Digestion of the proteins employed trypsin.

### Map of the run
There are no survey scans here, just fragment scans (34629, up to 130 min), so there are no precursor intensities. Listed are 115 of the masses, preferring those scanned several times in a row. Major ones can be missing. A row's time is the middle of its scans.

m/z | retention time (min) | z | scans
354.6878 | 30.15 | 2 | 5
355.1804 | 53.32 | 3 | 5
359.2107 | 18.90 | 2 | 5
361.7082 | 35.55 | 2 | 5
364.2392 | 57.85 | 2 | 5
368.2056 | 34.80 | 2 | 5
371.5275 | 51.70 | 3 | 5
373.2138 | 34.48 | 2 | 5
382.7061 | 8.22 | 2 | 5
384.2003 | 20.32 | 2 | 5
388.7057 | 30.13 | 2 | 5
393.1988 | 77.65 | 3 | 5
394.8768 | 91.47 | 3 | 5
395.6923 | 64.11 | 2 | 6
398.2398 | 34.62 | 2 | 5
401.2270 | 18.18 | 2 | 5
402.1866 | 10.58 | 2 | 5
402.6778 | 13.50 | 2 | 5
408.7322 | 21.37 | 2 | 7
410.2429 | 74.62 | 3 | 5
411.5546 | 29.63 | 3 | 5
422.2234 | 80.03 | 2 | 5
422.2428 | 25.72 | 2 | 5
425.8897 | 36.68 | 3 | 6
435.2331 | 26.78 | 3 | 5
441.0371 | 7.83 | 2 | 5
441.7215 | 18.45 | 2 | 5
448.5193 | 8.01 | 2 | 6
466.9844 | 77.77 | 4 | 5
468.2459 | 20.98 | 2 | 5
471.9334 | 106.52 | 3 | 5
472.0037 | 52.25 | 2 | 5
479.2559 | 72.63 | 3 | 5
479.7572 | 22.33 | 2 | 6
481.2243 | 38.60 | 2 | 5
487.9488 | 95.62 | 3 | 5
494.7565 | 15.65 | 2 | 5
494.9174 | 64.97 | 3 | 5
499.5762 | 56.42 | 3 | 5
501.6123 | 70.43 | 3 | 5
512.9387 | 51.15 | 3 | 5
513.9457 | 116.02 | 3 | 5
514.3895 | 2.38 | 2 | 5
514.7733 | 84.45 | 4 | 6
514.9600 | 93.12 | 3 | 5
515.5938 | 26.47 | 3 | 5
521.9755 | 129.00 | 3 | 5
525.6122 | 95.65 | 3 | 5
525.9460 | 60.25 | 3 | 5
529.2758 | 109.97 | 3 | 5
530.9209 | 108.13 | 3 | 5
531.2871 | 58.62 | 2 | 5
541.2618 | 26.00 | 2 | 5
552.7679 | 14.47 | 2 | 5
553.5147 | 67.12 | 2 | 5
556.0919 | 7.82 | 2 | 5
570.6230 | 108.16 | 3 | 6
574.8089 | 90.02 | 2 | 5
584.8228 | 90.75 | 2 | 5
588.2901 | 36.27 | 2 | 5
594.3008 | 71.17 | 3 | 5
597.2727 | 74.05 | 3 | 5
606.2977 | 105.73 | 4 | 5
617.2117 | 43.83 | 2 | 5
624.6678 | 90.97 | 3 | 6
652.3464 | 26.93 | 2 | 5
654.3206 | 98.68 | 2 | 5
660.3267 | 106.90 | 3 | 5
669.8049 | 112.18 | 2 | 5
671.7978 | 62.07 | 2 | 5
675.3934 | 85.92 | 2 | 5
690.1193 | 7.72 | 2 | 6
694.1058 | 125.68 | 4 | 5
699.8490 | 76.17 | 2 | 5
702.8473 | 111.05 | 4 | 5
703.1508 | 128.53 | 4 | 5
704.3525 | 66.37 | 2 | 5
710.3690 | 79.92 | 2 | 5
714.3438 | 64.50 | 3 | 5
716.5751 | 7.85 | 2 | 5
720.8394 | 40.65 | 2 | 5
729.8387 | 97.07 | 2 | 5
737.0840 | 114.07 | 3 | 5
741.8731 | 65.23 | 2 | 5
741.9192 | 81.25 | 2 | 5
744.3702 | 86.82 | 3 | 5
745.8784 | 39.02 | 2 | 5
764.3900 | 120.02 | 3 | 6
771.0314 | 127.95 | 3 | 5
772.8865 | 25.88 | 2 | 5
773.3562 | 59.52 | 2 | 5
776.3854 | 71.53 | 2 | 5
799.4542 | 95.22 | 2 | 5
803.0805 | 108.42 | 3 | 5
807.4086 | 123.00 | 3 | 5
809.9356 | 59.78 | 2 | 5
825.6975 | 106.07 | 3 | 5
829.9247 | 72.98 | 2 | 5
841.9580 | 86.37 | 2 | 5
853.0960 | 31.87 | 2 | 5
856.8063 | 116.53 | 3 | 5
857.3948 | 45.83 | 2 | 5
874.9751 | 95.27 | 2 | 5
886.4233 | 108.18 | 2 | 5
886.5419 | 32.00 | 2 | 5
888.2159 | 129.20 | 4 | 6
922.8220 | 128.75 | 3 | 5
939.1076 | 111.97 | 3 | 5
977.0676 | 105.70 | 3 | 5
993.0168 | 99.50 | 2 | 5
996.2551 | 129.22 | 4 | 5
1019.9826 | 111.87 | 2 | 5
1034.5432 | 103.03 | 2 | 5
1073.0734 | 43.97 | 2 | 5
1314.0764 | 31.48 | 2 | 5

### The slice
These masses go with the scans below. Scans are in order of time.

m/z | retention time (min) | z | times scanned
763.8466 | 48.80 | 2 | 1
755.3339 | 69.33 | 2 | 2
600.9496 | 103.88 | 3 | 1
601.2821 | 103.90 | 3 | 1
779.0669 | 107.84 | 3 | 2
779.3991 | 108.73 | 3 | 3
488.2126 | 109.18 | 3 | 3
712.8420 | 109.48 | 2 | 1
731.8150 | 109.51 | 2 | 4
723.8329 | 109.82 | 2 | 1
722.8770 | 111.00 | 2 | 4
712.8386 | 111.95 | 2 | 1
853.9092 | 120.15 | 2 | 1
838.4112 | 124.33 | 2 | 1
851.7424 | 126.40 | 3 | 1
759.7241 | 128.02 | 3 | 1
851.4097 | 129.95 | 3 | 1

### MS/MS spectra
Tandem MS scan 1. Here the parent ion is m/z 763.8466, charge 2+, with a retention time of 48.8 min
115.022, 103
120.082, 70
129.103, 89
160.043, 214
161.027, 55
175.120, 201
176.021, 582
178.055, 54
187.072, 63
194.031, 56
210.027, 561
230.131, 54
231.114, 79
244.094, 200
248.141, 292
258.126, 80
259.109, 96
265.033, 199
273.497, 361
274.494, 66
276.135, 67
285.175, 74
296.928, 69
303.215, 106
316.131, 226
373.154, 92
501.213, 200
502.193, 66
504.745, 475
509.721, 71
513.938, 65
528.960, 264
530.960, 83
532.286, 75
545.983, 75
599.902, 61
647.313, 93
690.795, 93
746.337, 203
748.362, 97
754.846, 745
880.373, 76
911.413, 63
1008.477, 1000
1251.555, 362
Interpretation: QFGGEPYTDNDRK
Match probability: 0.99
Marked peaks: {"120.08": "immonium F", "129.10": "y1-H2O", "187.07": "internal GE", "244.09": "internal GGE", "248.14": "a2", "258.13": "b2-H2O", "259.11": "b2-NH3", "276.14": "b2", "303.22": "y2", "316.13": "b3-NH3", "373.15": "b4-NH3", "501.21": "b5-H2O", "502.19": "b5-NH3", "504.75": "y8++", "532.29": "y4", "647.31": "y5", "690.80": "b12++", "748.36": "y6", "754.85": "p-H2O++", "1008.48": "y8", "1251.56": "y11"}

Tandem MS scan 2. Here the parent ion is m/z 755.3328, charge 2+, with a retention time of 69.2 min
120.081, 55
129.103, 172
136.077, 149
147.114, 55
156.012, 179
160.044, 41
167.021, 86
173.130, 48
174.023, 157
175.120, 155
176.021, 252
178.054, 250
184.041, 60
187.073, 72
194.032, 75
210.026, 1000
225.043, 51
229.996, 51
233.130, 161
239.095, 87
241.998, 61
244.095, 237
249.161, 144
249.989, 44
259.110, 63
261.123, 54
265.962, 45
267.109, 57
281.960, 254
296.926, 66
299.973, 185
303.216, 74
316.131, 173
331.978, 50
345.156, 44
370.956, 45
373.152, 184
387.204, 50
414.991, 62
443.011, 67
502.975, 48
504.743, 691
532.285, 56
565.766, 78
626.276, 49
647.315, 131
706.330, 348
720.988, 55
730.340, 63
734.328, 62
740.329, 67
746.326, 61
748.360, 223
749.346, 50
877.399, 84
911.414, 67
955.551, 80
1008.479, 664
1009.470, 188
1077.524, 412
Against scan 1, this peptide measures about 17.03 Da lighter. Recurring here: that scan's y2, y4, y5, y6, y8 and y8++. Shifted by that mass: scan 1's b2 to 259.11.
Interpretation: (pyro)-QFGGEPYTDNDRK
Match probability: 0.99
Marked peaks: {"120.08": "immonium F", "129.10": "y1-H2O", "136.08": "immonium Y", "147.11": "y1", "244.10": "internal GGE", "259.11": "b2", "303.22": "y2", "316.13": "b3", "345.16": "a4", "373.15": "b4", "504.74": "y8++", "532.29": "y4", "647.32": "y5", "730.34": "y6-H2O", "746.33": "p-H2O++", "748.36": "y6", "911.41": "y7", "1008.48": "y8"}

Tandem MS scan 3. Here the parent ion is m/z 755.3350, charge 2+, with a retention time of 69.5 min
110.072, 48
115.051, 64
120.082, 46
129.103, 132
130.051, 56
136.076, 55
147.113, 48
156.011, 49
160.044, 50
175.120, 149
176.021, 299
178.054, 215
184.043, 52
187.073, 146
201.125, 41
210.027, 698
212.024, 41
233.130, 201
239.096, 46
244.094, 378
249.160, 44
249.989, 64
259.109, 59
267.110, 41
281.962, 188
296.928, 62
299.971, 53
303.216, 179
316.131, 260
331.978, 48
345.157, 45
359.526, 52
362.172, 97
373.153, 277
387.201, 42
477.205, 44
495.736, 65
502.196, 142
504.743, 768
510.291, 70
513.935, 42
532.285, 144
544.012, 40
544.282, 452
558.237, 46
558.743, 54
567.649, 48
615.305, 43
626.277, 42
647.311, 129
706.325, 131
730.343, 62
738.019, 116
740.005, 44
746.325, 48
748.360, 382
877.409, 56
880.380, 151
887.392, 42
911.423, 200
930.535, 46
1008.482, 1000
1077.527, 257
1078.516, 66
The same precursor as scan 2 and at about the same time. Recurring here: scan 2's y1, y2, y4, y5, y6, y7, y8 and y8++.
Interpretation: (pyro)-QFGGEPYTDNDRK
Match probability: 0.99
Marked peaks: {"115.05": "internal GG", "120.08": "immonium F", "129.10": "y1-H2O", "136.08": "immonium Y", "147.11": "y1", "187.07": "internal GE", "244.09": "internal GGE", "259.11": "b2", "303.22": "y2", "316.13": "b3", "345.16": "a4", "362.17": "internal PYT", "373.15": "b4", "495.74": "y8-H2O++", "502.20": "b5", "504.74": "y8++", "532.29": "y4", "647.31": "y5", "730.34": "y6-H2O", "746.33": "p-H2O++", "748.36": "y6", "911.42": "y7", "1008.48": "y8"}

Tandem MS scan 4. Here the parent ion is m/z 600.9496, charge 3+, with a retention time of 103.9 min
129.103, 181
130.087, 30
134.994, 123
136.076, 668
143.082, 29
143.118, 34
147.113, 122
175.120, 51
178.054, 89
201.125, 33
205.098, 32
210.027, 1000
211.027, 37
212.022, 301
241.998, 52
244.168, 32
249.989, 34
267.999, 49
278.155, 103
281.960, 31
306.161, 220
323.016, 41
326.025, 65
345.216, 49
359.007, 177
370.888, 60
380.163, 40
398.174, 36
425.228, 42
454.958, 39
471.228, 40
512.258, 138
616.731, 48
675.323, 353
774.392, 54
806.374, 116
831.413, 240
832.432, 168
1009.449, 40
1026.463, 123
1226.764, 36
Interpretation: AGTFKADDYGVYSFMK via the M+1 peak
Match probability: 0.99
Marked peaks: {"129.10": "y1-H2O", "130.09": "y1-NH3", "136.08": "immonium Y", "147.11": "y1", "278.16": "y2", "380.16": "internal YSF-H2O", "398.17": "internal YSF", "425.23": "y3", "512.26": "y4", "675.32": "y5", "774.39": "y6", "806.37": "b8", "831.41": "y7", "1026.46": "b10"}

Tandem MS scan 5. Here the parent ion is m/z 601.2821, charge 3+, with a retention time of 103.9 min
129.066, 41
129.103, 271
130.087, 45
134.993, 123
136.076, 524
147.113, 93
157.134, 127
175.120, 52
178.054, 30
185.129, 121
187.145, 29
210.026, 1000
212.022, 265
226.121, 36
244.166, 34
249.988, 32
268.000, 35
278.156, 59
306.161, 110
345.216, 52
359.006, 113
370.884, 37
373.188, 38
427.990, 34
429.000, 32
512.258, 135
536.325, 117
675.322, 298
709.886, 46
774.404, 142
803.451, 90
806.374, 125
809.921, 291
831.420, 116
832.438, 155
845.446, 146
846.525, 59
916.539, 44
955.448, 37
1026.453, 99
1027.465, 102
Interpretation: AGTFKADDYGVYSFMK via the M+2 peak
Match probability: 0.99
Marked peaks: {"129.07": "b2", "129.10": "y1-H2O", "130.09": "y1-NH3", "136.08": "immonium Y", "147.11": "y1", "278.16": "y2", "512.26": "y4", "675.32": "y5", "774.40": "y6", "806.37": "b8", "831.42": "y7", "1026.45": "b10", "1027.47": "b10 M+1"}

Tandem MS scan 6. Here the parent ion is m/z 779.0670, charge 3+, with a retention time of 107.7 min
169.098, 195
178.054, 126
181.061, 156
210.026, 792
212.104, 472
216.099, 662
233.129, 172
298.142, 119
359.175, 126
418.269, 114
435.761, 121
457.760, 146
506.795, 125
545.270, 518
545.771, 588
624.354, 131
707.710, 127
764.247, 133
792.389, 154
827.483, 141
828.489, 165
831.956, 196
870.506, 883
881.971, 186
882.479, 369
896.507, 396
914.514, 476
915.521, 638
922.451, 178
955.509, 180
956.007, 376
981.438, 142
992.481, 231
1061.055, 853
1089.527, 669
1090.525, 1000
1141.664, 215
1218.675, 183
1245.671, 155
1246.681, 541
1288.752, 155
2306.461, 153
Interpretation: FVRPVLDSPYAPAEMQDLSAK via the M+1 peak
Match probability: 0.90
Marked peaks: {"298.14": "internal PAE", "418.27": "y4", "457.76": "b8++", "545.27": "y10++", "545.77": "y10++ M+1", "827.48": "b7", "828.49": "b7 M+1", "896.51": "b8-H2O", "914.51": "b8", "915.52": "b8 M+1", "992.48": "y9", "1089.53": "y10", "1090.53": "y10 M+1", "1245.67": "b11", "1246.68": "b11 M+1"}

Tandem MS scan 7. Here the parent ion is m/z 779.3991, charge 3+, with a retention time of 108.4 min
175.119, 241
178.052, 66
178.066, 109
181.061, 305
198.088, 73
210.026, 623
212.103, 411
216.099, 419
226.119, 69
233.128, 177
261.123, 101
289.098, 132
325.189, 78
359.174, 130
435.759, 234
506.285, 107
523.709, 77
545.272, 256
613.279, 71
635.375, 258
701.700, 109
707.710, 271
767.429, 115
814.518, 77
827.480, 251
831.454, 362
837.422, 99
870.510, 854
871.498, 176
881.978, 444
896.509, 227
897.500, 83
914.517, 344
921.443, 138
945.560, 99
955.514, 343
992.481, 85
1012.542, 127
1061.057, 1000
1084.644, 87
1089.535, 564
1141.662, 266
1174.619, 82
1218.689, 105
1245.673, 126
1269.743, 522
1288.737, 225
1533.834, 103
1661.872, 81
Interpretation: FVRPVLDSPYAPAEMQDLSAK via the M+2 peak
Match probability: 0.90
Marked peaks: {"506.29": "b9++", "545.27": "y10++", "827.48": "b7", "837.42": "b15++", "896.51": "b8-H2O", "897.50": "b8-NH3", "914.52": "b8", "921.44": "y8", "992.48": "y9", "1089.54": "y10", "1245.67": "b11"}

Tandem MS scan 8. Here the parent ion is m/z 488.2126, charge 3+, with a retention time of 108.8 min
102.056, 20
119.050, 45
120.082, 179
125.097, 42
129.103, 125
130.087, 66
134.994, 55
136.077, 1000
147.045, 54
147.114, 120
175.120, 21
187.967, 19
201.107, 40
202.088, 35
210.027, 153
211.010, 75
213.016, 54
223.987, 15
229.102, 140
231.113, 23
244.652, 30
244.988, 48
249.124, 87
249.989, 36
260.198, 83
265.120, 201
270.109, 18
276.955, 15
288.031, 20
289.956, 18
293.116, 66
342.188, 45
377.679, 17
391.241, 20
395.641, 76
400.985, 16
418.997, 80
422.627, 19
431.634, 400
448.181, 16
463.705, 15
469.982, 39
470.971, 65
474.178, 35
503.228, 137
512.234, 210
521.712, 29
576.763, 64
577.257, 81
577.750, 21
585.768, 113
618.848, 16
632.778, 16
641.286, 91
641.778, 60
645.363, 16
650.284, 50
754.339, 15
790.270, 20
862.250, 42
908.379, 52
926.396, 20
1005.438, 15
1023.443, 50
Interpretation: YEFPGDDIPMIK with a calcium ion in place of two protons (+37.947 Da) (unlocalised)
Match probability: 0.90
Marked peaks: {"102.06": "immonium E", "120.08": "immonium F", "129.10": "y1-H2O", "130.09": "y1-NH3", "136.08": "immonium Y", "147.11": "y1", "201.11": "internal PM-CO", "229.10": "internal PM", "244.65": "y4++", "260.20": "y2", "265.12": "a2", "270.11": "internal PGD", "293.12": "b2", "342.19": "internal IPM", "377.68": "y6++", "391.24": "y3", "463.71": "y8++", "503.23": "y9-H2O++", "512.23": "y9++", "576.76": "y10-H2O++", "577.26": "y10-NH3++", "585.77": "y10++", "641.29": "y11-H2O++", "641.78": "y11-NH3++", "650.28": "y11++", "754.34": "y6", "862.25": "b7", "908.38": "y8-H2O", "926.40": "y8", "1005.44": "y9-H2O", "1023.44": "y9"}

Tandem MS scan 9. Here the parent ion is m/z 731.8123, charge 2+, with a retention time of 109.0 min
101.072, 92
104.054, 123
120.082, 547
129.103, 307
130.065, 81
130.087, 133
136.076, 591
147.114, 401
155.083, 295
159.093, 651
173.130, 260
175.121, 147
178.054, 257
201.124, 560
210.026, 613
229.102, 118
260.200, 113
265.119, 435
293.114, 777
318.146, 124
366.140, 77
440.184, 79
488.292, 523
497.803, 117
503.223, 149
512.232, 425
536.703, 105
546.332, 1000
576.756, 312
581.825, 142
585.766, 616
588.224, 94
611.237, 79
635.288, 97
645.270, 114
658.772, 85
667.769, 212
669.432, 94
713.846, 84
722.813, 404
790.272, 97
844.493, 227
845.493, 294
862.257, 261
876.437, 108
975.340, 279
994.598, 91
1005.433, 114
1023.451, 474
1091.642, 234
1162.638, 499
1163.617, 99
The same neutral mass as scan 8, at another charge and at about the same time. A modification may sit on another residue here, which would move the fragments between the two sites. Recurring here: that scan's b2, b7, y1, y2, y9, y9++ and y10++.
Interpretation: YEFPGDDIPMIK with a calcium ion in place of two protons (+37.947 Da); the site is not settled
Match probability: 0.90
Marked peaks: {"104.05": "immonium M", "120.08": "immonium F", "129.10": "y1-H2O", "130.09": "y1-NH3", "136.08": "immonium Y", "147.11": "y1", "155.08": "internal PG", "229.10": "internal PM", "260.20": "y2", "265.12": "a2", "293.11": "b2", "440.18": "b3", "488.29": "y4", "503.22": "y9-H2O++", "512.23": "y9++", "576.76": "y10-H2O++", "585.77": "y10++", "722.81": "p-H2O++", "862.26": "b7", "975.34": "b8", "1005.43": "y9-H2O", "1023.45": "y9"}

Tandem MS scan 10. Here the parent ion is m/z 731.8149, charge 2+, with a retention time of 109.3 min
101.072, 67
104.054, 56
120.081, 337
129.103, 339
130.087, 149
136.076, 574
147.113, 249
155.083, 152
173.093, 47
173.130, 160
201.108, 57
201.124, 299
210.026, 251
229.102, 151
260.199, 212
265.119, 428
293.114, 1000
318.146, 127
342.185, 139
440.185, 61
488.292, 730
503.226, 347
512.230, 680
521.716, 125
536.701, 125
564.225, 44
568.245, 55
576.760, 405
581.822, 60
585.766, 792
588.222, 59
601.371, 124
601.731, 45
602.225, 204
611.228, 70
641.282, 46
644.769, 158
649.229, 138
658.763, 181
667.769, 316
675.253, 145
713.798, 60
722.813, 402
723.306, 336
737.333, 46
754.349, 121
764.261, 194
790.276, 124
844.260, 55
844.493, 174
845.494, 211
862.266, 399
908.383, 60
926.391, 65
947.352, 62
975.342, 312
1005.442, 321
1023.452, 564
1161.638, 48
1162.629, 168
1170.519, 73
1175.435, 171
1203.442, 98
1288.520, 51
Same neutral mass as scan 8, in a different charge state. Shared peaks include scan 8's b7, y1, y2, y6, y8, y9, y9++ and y10++.
Interpretation: YEFPGDDIPMIK + a calcium ion in place of two protons (+37.947 Da) (site open)
Match probability: 0.90
Marked peaks: {"104.05": "immonium M", "120.08": "immonium F", "129.10": "y1-H2O", "130.09": "y1-NH3", "136.08": "immonium Y", "147.11": "y1", "155.08": "internal PG", "201.11": "internal PM-CO", "229.10": "internal PM", "260.20": "y2", "265.12": "a2", "293.11": "b2", "342.19": "internal IPM", "440.19": "b3", "488.29": "y4", "503.23": "y9-H2O++", "512.23": "y9++", "576.76": "y10-H2O++", "585.77": "y10++", "601.37": "y5", "641.28": "y11-H2O++", "722.81": "p-H2O++", "723.31": "p-NH3++", "737.33": "y6-NH3", "754.35": "y6", "862.27": "b7", "908.38": "y8-H2O", "926.39": "y8", "947.35": "a8", "975.34": "b8", "1005.44": "y9-H2O", "1023.45": "y9", "1170.52": "y10", "1175.44": "a10", "1203.44": "b10"}

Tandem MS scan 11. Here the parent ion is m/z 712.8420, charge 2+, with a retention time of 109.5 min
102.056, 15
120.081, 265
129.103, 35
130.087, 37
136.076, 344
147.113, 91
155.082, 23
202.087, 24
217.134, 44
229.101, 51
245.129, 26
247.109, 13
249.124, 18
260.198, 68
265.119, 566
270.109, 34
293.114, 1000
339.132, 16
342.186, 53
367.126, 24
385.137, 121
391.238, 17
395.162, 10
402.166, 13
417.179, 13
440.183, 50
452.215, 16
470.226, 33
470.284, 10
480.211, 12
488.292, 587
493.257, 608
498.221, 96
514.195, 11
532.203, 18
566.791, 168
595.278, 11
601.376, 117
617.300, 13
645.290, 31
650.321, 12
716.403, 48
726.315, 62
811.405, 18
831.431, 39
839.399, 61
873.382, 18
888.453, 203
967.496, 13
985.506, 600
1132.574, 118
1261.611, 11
Against scan 9, this peptide measures about 37.94 Da lighter. The peaks in common include that scan's b2, b3, y1, y2 and y4. Shifted by that mass, divided by the ion's charge: scan 9's y9 to 985.51, y9++ to 493.26, y10++ to 566.79.
Interpretation: YEFPGDDIPMIK
Match probability: 0.99
Marked peaks: {"102.06": "immonium E", "120.08": "immonium F", "129.10": "y1-H2O", "130.09": "y1-NH3", "136.08": "immonium Y", "147.11": "y1", "155.08": "internal PG", "217.13": "internal FP-CO", "229.10": "internal PM", "245.13": "internal FP", "260.20": "y2", "265.12": "a2", "270.11": "internal PGD", "293.11": "b2", "342.19": "internal IPM", "385.14": "internal PGDD", "391.24": "y3", "417.18": "internal FPGD", "440.18": "b3", "470.28": "y4-H2O", "488.29": "y4", "493.26": "y9++", "498.22": "internal PGDDI", "566.79": "y10++", "595.28": "internal PGDDIP", "601.38": "y5", "716.40": "y6", "831.43": "y7", "888.45": "y8", "967.50": "y9-H2O", "985.51": "y9", "1132.57": "y10", "1261.61": "y11"}

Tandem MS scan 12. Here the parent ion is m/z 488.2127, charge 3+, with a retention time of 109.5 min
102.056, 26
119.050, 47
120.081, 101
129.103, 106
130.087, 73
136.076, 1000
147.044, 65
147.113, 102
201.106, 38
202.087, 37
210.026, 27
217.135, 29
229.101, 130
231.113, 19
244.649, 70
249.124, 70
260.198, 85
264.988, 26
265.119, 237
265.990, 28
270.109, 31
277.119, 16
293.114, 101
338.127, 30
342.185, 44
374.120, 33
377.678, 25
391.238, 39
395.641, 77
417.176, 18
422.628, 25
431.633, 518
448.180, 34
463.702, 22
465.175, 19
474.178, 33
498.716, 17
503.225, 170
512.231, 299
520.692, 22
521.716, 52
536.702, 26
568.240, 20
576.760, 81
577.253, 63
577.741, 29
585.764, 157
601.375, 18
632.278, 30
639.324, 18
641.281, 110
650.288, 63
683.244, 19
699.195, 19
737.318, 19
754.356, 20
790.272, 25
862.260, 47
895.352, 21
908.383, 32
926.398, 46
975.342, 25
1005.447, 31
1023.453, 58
Same precursor as scan 8. Shared peaks include that scan's y6, y6++, y8, y8++, y9, y9++, y10++ and y11++.
Interpretation: YEFPGDDIPMIK plus a calcium ion in place of two protons (+37.947 Da), site not determined
Match probability: 0.90
Marked peaks: {"102.06": "immonium E", "120.08": "immonium F", "129.10": "y1-H2O", "130.09": "y1-NH3", "136.08": "immonium Y", "147.11": "y1", "201.11": "internal PM-CO", "229.10": "internal PM", "244.65": "y4++", "249.12": "internal EF-CO", "260.20": "y2", "265.12": "a2", "270.11": "internal PGD", "277.12": "internal EF", "293.11": "b2", "342.19": "internal IPM", "377.68": "y6++", "391.24": "y3", "417.18": "internal FPGD", "463.70": "y8++", "503.23": "y9-H2O++", "512.23": "y9++", "576.76": "y10-H2O++", "577.25": "y10-NH3++", "585.76": "y10++", "601.38": "y5", "641.28": "y11-H2O++", "650.29": "y11++", "737.32": "y6-NH3", "754.36": "y6", "862.26": "b7", "908.38": "y8-H2O", "926.40": "y8", "975.34": "b8", "1005.45": "y9-H2O", "1023.45": "y9"}

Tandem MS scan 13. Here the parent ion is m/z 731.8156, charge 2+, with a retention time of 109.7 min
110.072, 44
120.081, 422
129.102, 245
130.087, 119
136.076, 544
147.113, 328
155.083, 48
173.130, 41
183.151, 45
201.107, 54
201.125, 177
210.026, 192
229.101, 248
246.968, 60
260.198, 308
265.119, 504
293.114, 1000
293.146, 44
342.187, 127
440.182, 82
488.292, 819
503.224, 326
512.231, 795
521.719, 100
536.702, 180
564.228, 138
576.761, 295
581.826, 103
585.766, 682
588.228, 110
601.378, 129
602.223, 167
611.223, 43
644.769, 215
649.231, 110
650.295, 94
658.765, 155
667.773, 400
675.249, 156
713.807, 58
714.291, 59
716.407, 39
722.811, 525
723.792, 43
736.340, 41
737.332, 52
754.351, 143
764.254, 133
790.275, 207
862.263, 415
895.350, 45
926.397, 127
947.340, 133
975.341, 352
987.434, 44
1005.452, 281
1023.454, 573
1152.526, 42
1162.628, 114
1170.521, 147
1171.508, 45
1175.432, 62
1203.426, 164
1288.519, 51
The same neutral mass as scan 12, in a different charge state and at about the same time. A modification may sit on another residue here, which would move the fragments between the two sites. Recurring here: that scan's y1, y2, y5, y8, y9, y9++, y10++ and y11++.
Interpretation: YEFPGDDIPMIK + a calcium ion in place of two protons (+37.947 Da) (site open)
Match probability: 0.90
Marked peaks: {"120.08": "immonium F", "129.10": "y1-H2O", "130.09": "y1-NH3", "136.08": "immonium Y", "147.11": "y1", "155.08": "internal PG", "201.11": "internal PM-CO", "229.10": "internal PM", "260.20": "y2", "265.12": "a2", "293.11": "b2", "342.19": "internal IPM", "440.18": "b3", "488.29": "y4", "503.22": "y9-H2O++", "512.23": "y9++", "576.76": "y10-H2O++", "585.77": "y10++", "601.38": "y5", "650.30": "y11++", "716.41": "y6", "722.81": "p-H2O++", "862.26": "b7", "926.40": "y8", "975.34": "b8", "1005.45": "y9-H2O", "1023.45": "y9", "1170.52": "y10", "1203.43": "b10"}

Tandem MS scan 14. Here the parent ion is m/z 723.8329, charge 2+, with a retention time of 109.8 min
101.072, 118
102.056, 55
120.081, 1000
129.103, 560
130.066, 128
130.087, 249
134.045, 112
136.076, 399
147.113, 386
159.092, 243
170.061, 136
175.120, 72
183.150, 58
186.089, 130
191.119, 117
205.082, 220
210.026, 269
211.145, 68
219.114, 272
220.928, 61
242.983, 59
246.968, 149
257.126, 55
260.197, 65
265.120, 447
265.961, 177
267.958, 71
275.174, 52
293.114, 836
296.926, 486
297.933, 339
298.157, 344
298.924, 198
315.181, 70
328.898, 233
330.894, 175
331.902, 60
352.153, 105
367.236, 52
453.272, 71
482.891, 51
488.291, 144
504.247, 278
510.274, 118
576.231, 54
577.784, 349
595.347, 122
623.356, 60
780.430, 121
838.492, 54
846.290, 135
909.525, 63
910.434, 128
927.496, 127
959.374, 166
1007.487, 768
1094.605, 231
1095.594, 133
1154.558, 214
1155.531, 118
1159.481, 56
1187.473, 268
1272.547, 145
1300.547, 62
Against scan 11, the neutral mass is about 21.98 Da heavier. The peaks in common include scan 11's b2, y1, y2 and y4. Shifted by that mass, divided by the ion's charge: scan 11's y8 to 910.43, y9 to 1007.49, y9++ to 504.25, y10 to 1154.56, y10++ to 577.78.
Interpretation: YEFPGDDIPMIK, carrying a sodium ion in place of a proton (+21.982 Da) at an undetermined site
Match probability: 0.90
Marked peaks: {"102.06": "immonium E", "120.08": "immonium F", "129.10": "y1-H2O", "130.09": "y1-NH3", "136.08": "immonium Y", "147.11": "y1", "183.15": "internal IP-CO", "211.15": "internal IP", "260.20": "y2", "265.12": "a2", "293.11": "b2", "488.29": "y4", "504.25": "y9++", "577.78": "y10++", "846.29": "b7", "910.43": "y8", "959.37": "b8", "1007.49": "y9", "1154.56": "y10", "1159.48": "a10", "1187.47": "b10", "1300.55": "b11"}

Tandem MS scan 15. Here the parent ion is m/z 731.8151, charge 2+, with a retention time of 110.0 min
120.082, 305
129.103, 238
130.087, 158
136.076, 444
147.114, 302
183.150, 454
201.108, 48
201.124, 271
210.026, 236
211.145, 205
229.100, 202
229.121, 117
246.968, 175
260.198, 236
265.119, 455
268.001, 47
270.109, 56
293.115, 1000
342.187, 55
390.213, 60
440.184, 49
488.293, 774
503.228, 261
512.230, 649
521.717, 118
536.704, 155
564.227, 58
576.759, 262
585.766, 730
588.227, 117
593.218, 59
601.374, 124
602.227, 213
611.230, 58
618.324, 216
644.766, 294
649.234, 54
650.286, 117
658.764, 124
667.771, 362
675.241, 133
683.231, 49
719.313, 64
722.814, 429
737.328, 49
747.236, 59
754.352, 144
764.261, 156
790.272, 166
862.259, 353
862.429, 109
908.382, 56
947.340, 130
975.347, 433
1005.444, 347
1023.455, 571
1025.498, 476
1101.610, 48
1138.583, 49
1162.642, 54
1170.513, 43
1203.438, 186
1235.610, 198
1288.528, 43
The same neutral mass as scan 8, at another charge. The peaks in common include that scan's b7, y1, y2, y6, y9, y9++, y10++ and y11++.
Interpretation: YEFPGDDIPMIK and a calcium ion in place of two protons (+37.947 Da), position not fixed by the fragments
Match probability: 0.90
Marked peaks: {"120.08": "immonium F", "129.10": "y1-H2O", "130.09": "y1-NH3", "136.08": "immonium Y", "147.11": "y1", "183.15": "internal IP-CO", "201.11": "internal PM-CO", "211.15": "internal IP", "229.10": "internal PM", "260.20": "y2", "265.12": "a2", "270.11": "internal PGD", "293.12": "b2", "342.19": "internal IPM", "440.18": "b3", "488.29": "y4", "503.23": "y9-H2O++", "512.23": "y9++", "576.76": "y10-H2O++", "585.77": "y10++", "601.37": "y5", "650.29": "y11++", "722.81": "p-H2O++", "737.33": "y6-NH3", "754.35": "y6", "862.26": "b7", "908.38": "y8-H2O", "975.35": "b8", "1005.44": "y9-H2O", "1023.46": "y9", "1170.51": "y10", "1203.44": "b10"}

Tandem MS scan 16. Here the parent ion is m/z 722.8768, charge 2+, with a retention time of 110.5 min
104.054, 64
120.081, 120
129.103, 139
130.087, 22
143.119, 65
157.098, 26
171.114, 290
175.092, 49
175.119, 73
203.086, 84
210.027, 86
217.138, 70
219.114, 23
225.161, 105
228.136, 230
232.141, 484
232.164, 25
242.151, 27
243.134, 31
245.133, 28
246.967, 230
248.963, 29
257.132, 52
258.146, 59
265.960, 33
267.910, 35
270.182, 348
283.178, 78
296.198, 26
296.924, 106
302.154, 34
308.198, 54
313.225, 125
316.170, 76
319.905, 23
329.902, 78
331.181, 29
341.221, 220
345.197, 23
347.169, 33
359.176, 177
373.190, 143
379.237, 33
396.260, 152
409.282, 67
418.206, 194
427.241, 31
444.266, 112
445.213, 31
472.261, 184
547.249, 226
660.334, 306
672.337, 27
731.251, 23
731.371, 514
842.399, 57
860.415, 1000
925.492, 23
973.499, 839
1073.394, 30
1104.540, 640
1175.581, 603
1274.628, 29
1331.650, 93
Interpretation: IGVAMIEALEADGR
Match probability: 0.99
Marked peaks: {"104.05": "immonium M", "129.10": "internal GV-CO", "143.12": "a2", "157.10": "internal GV", "171.11": "b2", "175.09": "internal AM-CO", "175.12": "y1", "203.09": "internal AM", "217.14": "internal MI-CO", "228.14": "internal GVA", "232.14": "y2", "243.13": "internal IE", "245.13": "internal MI", "270.18": "b3", "302.15": "internal VAM", "313.23": "a4", "316.17": "internal AMI", "341.22": "b4", "347.17": "y3", "359.18": "internal GVAM", "418.21": "y4", "444.27": "a5", "445.21": "internal AMIE", "472.26": "b5", "547.25": "y5", "660.33": "y6", "731.37": "y7", "842.40": "y8-H2O", "860.42": "y8", "973.50": "y9", "1104.54": "y10", "1175.58": "y11"}

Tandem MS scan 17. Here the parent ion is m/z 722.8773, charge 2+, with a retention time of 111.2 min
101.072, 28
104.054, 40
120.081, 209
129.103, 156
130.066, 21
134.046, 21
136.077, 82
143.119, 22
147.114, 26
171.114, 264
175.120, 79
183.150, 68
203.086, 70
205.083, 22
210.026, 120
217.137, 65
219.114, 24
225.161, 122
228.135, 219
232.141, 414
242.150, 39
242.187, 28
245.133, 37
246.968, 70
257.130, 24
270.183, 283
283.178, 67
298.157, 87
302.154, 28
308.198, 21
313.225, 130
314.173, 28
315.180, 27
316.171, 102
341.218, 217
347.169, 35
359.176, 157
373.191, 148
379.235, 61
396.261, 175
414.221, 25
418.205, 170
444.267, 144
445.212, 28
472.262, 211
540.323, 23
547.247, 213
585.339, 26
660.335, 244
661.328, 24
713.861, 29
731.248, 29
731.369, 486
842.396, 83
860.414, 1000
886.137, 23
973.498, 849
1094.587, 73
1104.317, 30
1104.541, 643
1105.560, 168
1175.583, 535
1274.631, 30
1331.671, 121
Same precursor as scan 16. The peaks in common include scan 16's y4, y5, y6, y7, y8, y9, y10 and y11.
Interpretation: IGVAMIEALEADGR
Match probability: 0.99
Marked peaks: {"104.05": "immonium M", "143.12": "a2", "171.11": "b2", "175.12": "y1", "203.09": "internal AM", "217.14": "internal MI-CO", "228.14": "internal GVA", "232.14": "y2", "242.19": "a3", "245.13": "internal MI", "270.18": "b3", "302.15": "internal VAM", "313.23": "a4", "314.17": "internal IEA", "316.17": "internal AMI", "341.22": "b4", "347.17": "y3", "359.18": "internal GVAM", "418.21": "y4", "444.27": "a5", "445.21": "internal AMIE", "472.26": "b5", "547.25": "y5", "585.34": "b6", "660.34": "y6", "731.37": "y7", "842.40": "y8-H2O", "860.41": "y8", "973.50": "y9", "1104.54": "y10", "1175.58": "y11", "1331.67": "y13"}

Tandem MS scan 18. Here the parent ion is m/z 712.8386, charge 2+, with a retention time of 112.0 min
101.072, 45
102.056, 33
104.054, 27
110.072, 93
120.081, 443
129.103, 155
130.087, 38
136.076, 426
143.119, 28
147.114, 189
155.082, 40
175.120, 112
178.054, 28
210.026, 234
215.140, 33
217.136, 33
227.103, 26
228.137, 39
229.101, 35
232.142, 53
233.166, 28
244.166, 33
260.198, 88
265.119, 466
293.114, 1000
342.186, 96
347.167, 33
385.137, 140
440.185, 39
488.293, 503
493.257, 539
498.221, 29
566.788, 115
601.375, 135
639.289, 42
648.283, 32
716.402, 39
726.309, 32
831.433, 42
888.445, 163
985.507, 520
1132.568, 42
Same precursor as scan 11, but 2 min later. Recurring here: that scan's y5, y6, y7, y8, y9, y9++, y10 and y10++.
Interpretation: YEFPGDDIPMIK
Match probability: 0.90
Marked peaks: {"102.06": "immonium E", "104.05": "immonium M", "120.08": "immonium F", "129.10": "y1-H2O", "130.09": "y1-NH3", "136.08": "immonium Y", "147.11": "y1", "155.08": "internal PG", "229.10": "internal PM", "260.20": "y2", "265.12": "a2", "293.11": "b2", "342.19": "internal IPM", "385.14": "internal PGDD", "440.19": "b3", "488.29": "y4", "493.26": "y9++", "498.22": "internal PGDDI", "566.79": "y10++", "601.38": "y5", "716.40": "y6", "831.43": "y7", "888.45": "y8", "985.51": "y9", "1132.57": "y10"}

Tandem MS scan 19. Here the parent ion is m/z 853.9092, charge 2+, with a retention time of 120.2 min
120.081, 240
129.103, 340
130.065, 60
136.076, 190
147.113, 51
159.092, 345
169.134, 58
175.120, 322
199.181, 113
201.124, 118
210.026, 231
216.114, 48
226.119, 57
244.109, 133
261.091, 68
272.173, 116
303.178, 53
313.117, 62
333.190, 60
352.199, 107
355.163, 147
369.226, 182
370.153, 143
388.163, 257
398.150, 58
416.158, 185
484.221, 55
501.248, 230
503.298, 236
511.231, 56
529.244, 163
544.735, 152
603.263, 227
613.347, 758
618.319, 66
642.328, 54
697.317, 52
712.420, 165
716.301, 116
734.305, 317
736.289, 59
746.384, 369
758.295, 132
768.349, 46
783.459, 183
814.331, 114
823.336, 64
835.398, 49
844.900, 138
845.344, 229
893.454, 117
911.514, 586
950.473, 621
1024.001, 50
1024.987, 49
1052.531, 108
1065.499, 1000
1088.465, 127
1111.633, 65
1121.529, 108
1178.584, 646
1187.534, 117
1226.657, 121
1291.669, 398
Interpretation: GDGWLIDGFGADGISAR
Match probability: 0.99
Marked peaks: {"120.08": "immonium F", "159.09": "immonium W", "175.12": "y1", "201.12": "internal IS", "216.11": "internal GW-CO", "244.11": "internal GW", "333.19": "y3", "388.16": "a4", "398.15": "b4-H2O", "416.16": "b4", "501.25": "a5", "503.30": "y5", "511.23": "b5-H2O", "529.24": "b5", "618.32": "y6", "642.33": "b6", "746.38": "y8", "844.90": "p-H2O++", "893.45": "y9", "950.47": "y10", "1065.50": "y11", "1178.58": "y12", "1291.67": "y13"}

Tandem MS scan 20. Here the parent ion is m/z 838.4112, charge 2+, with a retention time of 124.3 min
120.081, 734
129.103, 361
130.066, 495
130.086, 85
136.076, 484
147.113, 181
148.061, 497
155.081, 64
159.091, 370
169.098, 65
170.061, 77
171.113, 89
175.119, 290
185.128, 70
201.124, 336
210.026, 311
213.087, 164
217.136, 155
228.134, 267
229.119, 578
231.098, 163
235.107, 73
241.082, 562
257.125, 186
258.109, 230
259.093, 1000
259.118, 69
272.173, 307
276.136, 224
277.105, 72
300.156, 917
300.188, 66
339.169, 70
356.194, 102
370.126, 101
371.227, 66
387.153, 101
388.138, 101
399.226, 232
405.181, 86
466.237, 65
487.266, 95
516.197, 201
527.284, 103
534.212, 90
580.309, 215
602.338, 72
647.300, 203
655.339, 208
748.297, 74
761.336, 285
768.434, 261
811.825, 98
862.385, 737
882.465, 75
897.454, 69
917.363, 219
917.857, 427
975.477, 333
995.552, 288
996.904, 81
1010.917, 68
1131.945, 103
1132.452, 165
Interpretation: DLAVQQINLFQEEE
Match probability: 0.99
Marked peaks: {"120.08": "immonium F", "148.06": "y1", "201.12": "a2", "229.12": "b2", "259.09": "y2-H2O", "277.11": "y2", "300.16": "b3", "356.19": "internal VQQ", "371.23": "a4", "387.15": "internal QEE", "388.14": "y3-H2O", "399.23": "b4", "405.18": "internal FQE", "516.20": "y4-H2O", "527.28": "b5", "534.21": "y4", "655.34": "b6", "768.43": "b7", "882.47": "b8", "995.55": "b9"}

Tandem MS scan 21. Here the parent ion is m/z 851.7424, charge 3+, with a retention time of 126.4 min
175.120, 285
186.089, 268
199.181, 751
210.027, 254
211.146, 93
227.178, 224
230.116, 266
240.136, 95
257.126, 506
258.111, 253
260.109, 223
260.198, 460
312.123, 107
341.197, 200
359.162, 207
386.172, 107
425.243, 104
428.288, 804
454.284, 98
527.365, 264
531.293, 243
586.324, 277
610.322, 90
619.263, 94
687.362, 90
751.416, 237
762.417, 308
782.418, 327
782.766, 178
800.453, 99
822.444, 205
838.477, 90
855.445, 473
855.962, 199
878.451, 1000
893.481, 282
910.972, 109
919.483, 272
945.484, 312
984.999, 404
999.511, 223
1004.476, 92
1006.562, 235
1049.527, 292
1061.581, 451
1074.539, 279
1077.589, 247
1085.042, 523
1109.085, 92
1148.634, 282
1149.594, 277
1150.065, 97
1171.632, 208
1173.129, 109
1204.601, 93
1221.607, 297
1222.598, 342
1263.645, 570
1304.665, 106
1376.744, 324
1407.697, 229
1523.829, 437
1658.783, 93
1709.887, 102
Interpretation: LITQEYFSYWFEYNVDLHGK via the M+1 peak
Match probability: 0.85
Marked peaks: {"199.18": "a2", "227.18": "b2", "341.20": "y3", "454.28": "y4", "782.42": "y7", "878.45": "b7-NH3", "945.48": "y8", "1074.54": "y9", "1204.60": "y10-NH3", "1221.61": "y10", "1407.70": "y11"}

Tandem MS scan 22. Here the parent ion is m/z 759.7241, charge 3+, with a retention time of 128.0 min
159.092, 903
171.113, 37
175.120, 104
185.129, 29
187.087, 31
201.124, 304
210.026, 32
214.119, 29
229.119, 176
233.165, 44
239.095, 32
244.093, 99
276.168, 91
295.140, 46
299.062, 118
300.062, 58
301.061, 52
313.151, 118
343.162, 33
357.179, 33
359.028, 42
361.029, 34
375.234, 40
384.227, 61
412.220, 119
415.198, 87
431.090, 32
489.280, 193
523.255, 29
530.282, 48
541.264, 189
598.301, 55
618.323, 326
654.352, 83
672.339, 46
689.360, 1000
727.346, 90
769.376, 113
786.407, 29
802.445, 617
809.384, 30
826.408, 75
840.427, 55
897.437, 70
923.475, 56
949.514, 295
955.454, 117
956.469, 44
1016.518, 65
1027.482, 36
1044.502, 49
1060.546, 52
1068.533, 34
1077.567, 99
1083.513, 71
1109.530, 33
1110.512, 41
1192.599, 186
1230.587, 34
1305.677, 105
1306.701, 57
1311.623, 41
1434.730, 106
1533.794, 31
Interpretation: DIWPTNVEIEQFIAENVTR via the M+3 peak
Match probability: 0.99
Marked peaks: {"159.09": "immonium W", "175.12": "y1", "185.13": "internal IA", "201.12": "a2", "214.12": "internal NV", "229.12": "b2", "244.09": "internal EN", "276.17": "y2", "295.14": "internal PTN-H2O", "313.15": "internal PTN", "343.16": "internal NVE", "375.23": "y3", "412.22": "internal PTNV", "415.20": "b3", "489.28": "y4", "530.28": "y9-H2O++", "541.26": "internal PTNVE", "618.32": "y5", "654.35": "internal PTNVEI", "672.34": "y6-NH3", "689.36": "y6", "727.35": "b6", "802.45": "y7", "809.38": "b7-NH3", "826.41": "b7", "949.51": "y8", "955.45": "b8", "1060.55": "y9-NH3", "1068.53": "b9", "1077.57": "y9"}

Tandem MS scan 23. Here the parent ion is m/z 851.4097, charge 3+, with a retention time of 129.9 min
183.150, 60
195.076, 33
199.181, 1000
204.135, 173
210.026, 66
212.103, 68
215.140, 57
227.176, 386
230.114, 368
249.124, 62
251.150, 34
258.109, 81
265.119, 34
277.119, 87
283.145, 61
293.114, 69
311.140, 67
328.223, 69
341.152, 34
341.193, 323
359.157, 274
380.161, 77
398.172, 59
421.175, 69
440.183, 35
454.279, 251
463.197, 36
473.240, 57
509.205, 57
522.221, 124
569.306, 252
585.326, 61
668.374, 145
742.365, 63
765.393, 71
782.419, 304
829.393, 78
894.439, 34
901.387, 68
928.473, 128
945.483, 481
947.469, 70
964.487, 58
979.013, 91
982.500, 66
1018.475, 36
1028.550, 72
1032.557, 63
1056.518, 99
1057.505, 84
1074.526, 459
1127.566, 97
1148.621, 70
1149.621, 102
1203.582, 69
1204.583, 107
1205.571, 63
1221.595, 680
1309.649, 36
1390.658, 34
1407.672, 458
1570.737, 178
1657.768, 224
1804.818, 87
Interpretation: LITQEYFSYWFEYNVDLHGK
Match probability: 0.99
Marked peaks: {"199.18": "a2", "204.14": "y2", "212.10": "internal TQ-H2O", "215.14": "internal IT", "227.18": "b2", "230.11": "internal TQ", "249.12": "internal FE-CO", "251.15": "internal LH", "258.11": "internal QE", "265.12": "internal EY-CO", "277.12": "internal FE", "283.15": "internal YF-CO", "293.11": "internal EY", "311.14": "internal YF", "328.22": "b3", "341.19": "y3", "359.16": "internal TQE", "380.16": "internal YFS-H2O", "398.17": "internal YFS", "421.18": "internal QEY", "440.18": "internal EYF", "454.28": "y4", "463.20": "internal WFE", "473.24": "y8++", "522.22": "internal TQEY", "569.31": "y5", "585.33": "b5", "668.37": "y6", "765.39": "y7-NH3", "782.42": "y7", "829.39": "y13++", "945.48": "y8", "964.49": "b8-H2O", "982.50": "b8", "1056.52": "y9-H2O", "1057.51": "y9-NH3", "1074.53": "y9", "1203.58": "y10-H2O", "1221.60": "y10", "1390.66": "y11-NH3", "1407.67": "y11", "1570.74": "y12", "1657.77": "y13"}

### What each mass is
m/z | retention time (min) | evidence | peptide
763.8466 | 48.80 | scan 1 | QFGGEPYTDNDRK
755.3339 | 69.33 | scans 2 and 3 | (pyro)-QFGGEPYTDNDRK
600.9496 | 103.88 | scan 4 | AGTFKADDYGVYSFMK via the M+1 peak
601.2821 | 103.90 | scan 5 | AGTFKADDYGVYSFMK via the M+2 peak
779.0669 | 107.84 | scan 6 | FVRPVLDSPYAPAEMQDLSAK via the M+1 peak
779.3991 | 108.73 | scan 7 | FVRPVLDSPYAPAEMQDLSAK via the M+2 peak
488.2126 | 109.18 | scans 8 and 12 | YEFPGDDIPMIK with a calcium ion in place of two protons (+37.947 Da); the site is not settled
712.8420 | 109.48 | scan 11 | YEFPGDDIPMIK
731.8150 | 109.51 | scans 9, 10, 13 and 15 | YEFPGDDIPMIK and a calcium ion in place of two protons (+37.947 Da), position not fixed by the fragments
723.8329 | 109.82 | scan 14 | YEFPGDDIPMIK with a sodium ion in place of a proton (+21.982 Da) (unlocalised)
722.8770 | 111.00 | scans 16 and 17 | IGVAMIEALEADGR
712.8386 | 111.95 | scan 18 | YEFPGDDIPMIK
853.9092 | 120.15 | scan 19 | GDGWLIDGFGADGISAR
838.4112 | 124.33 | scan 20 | DLAVQQINLFQEEE
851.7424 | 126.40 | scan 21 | LITQEYFSYWFEYNVDLHGK via the M+1 peak
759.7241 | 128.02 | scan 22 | DIWPTNVEIEQFIAENVTR via the M+3 peak
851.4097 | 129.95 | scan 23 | LITQEYFSYWFEYNVDLHGK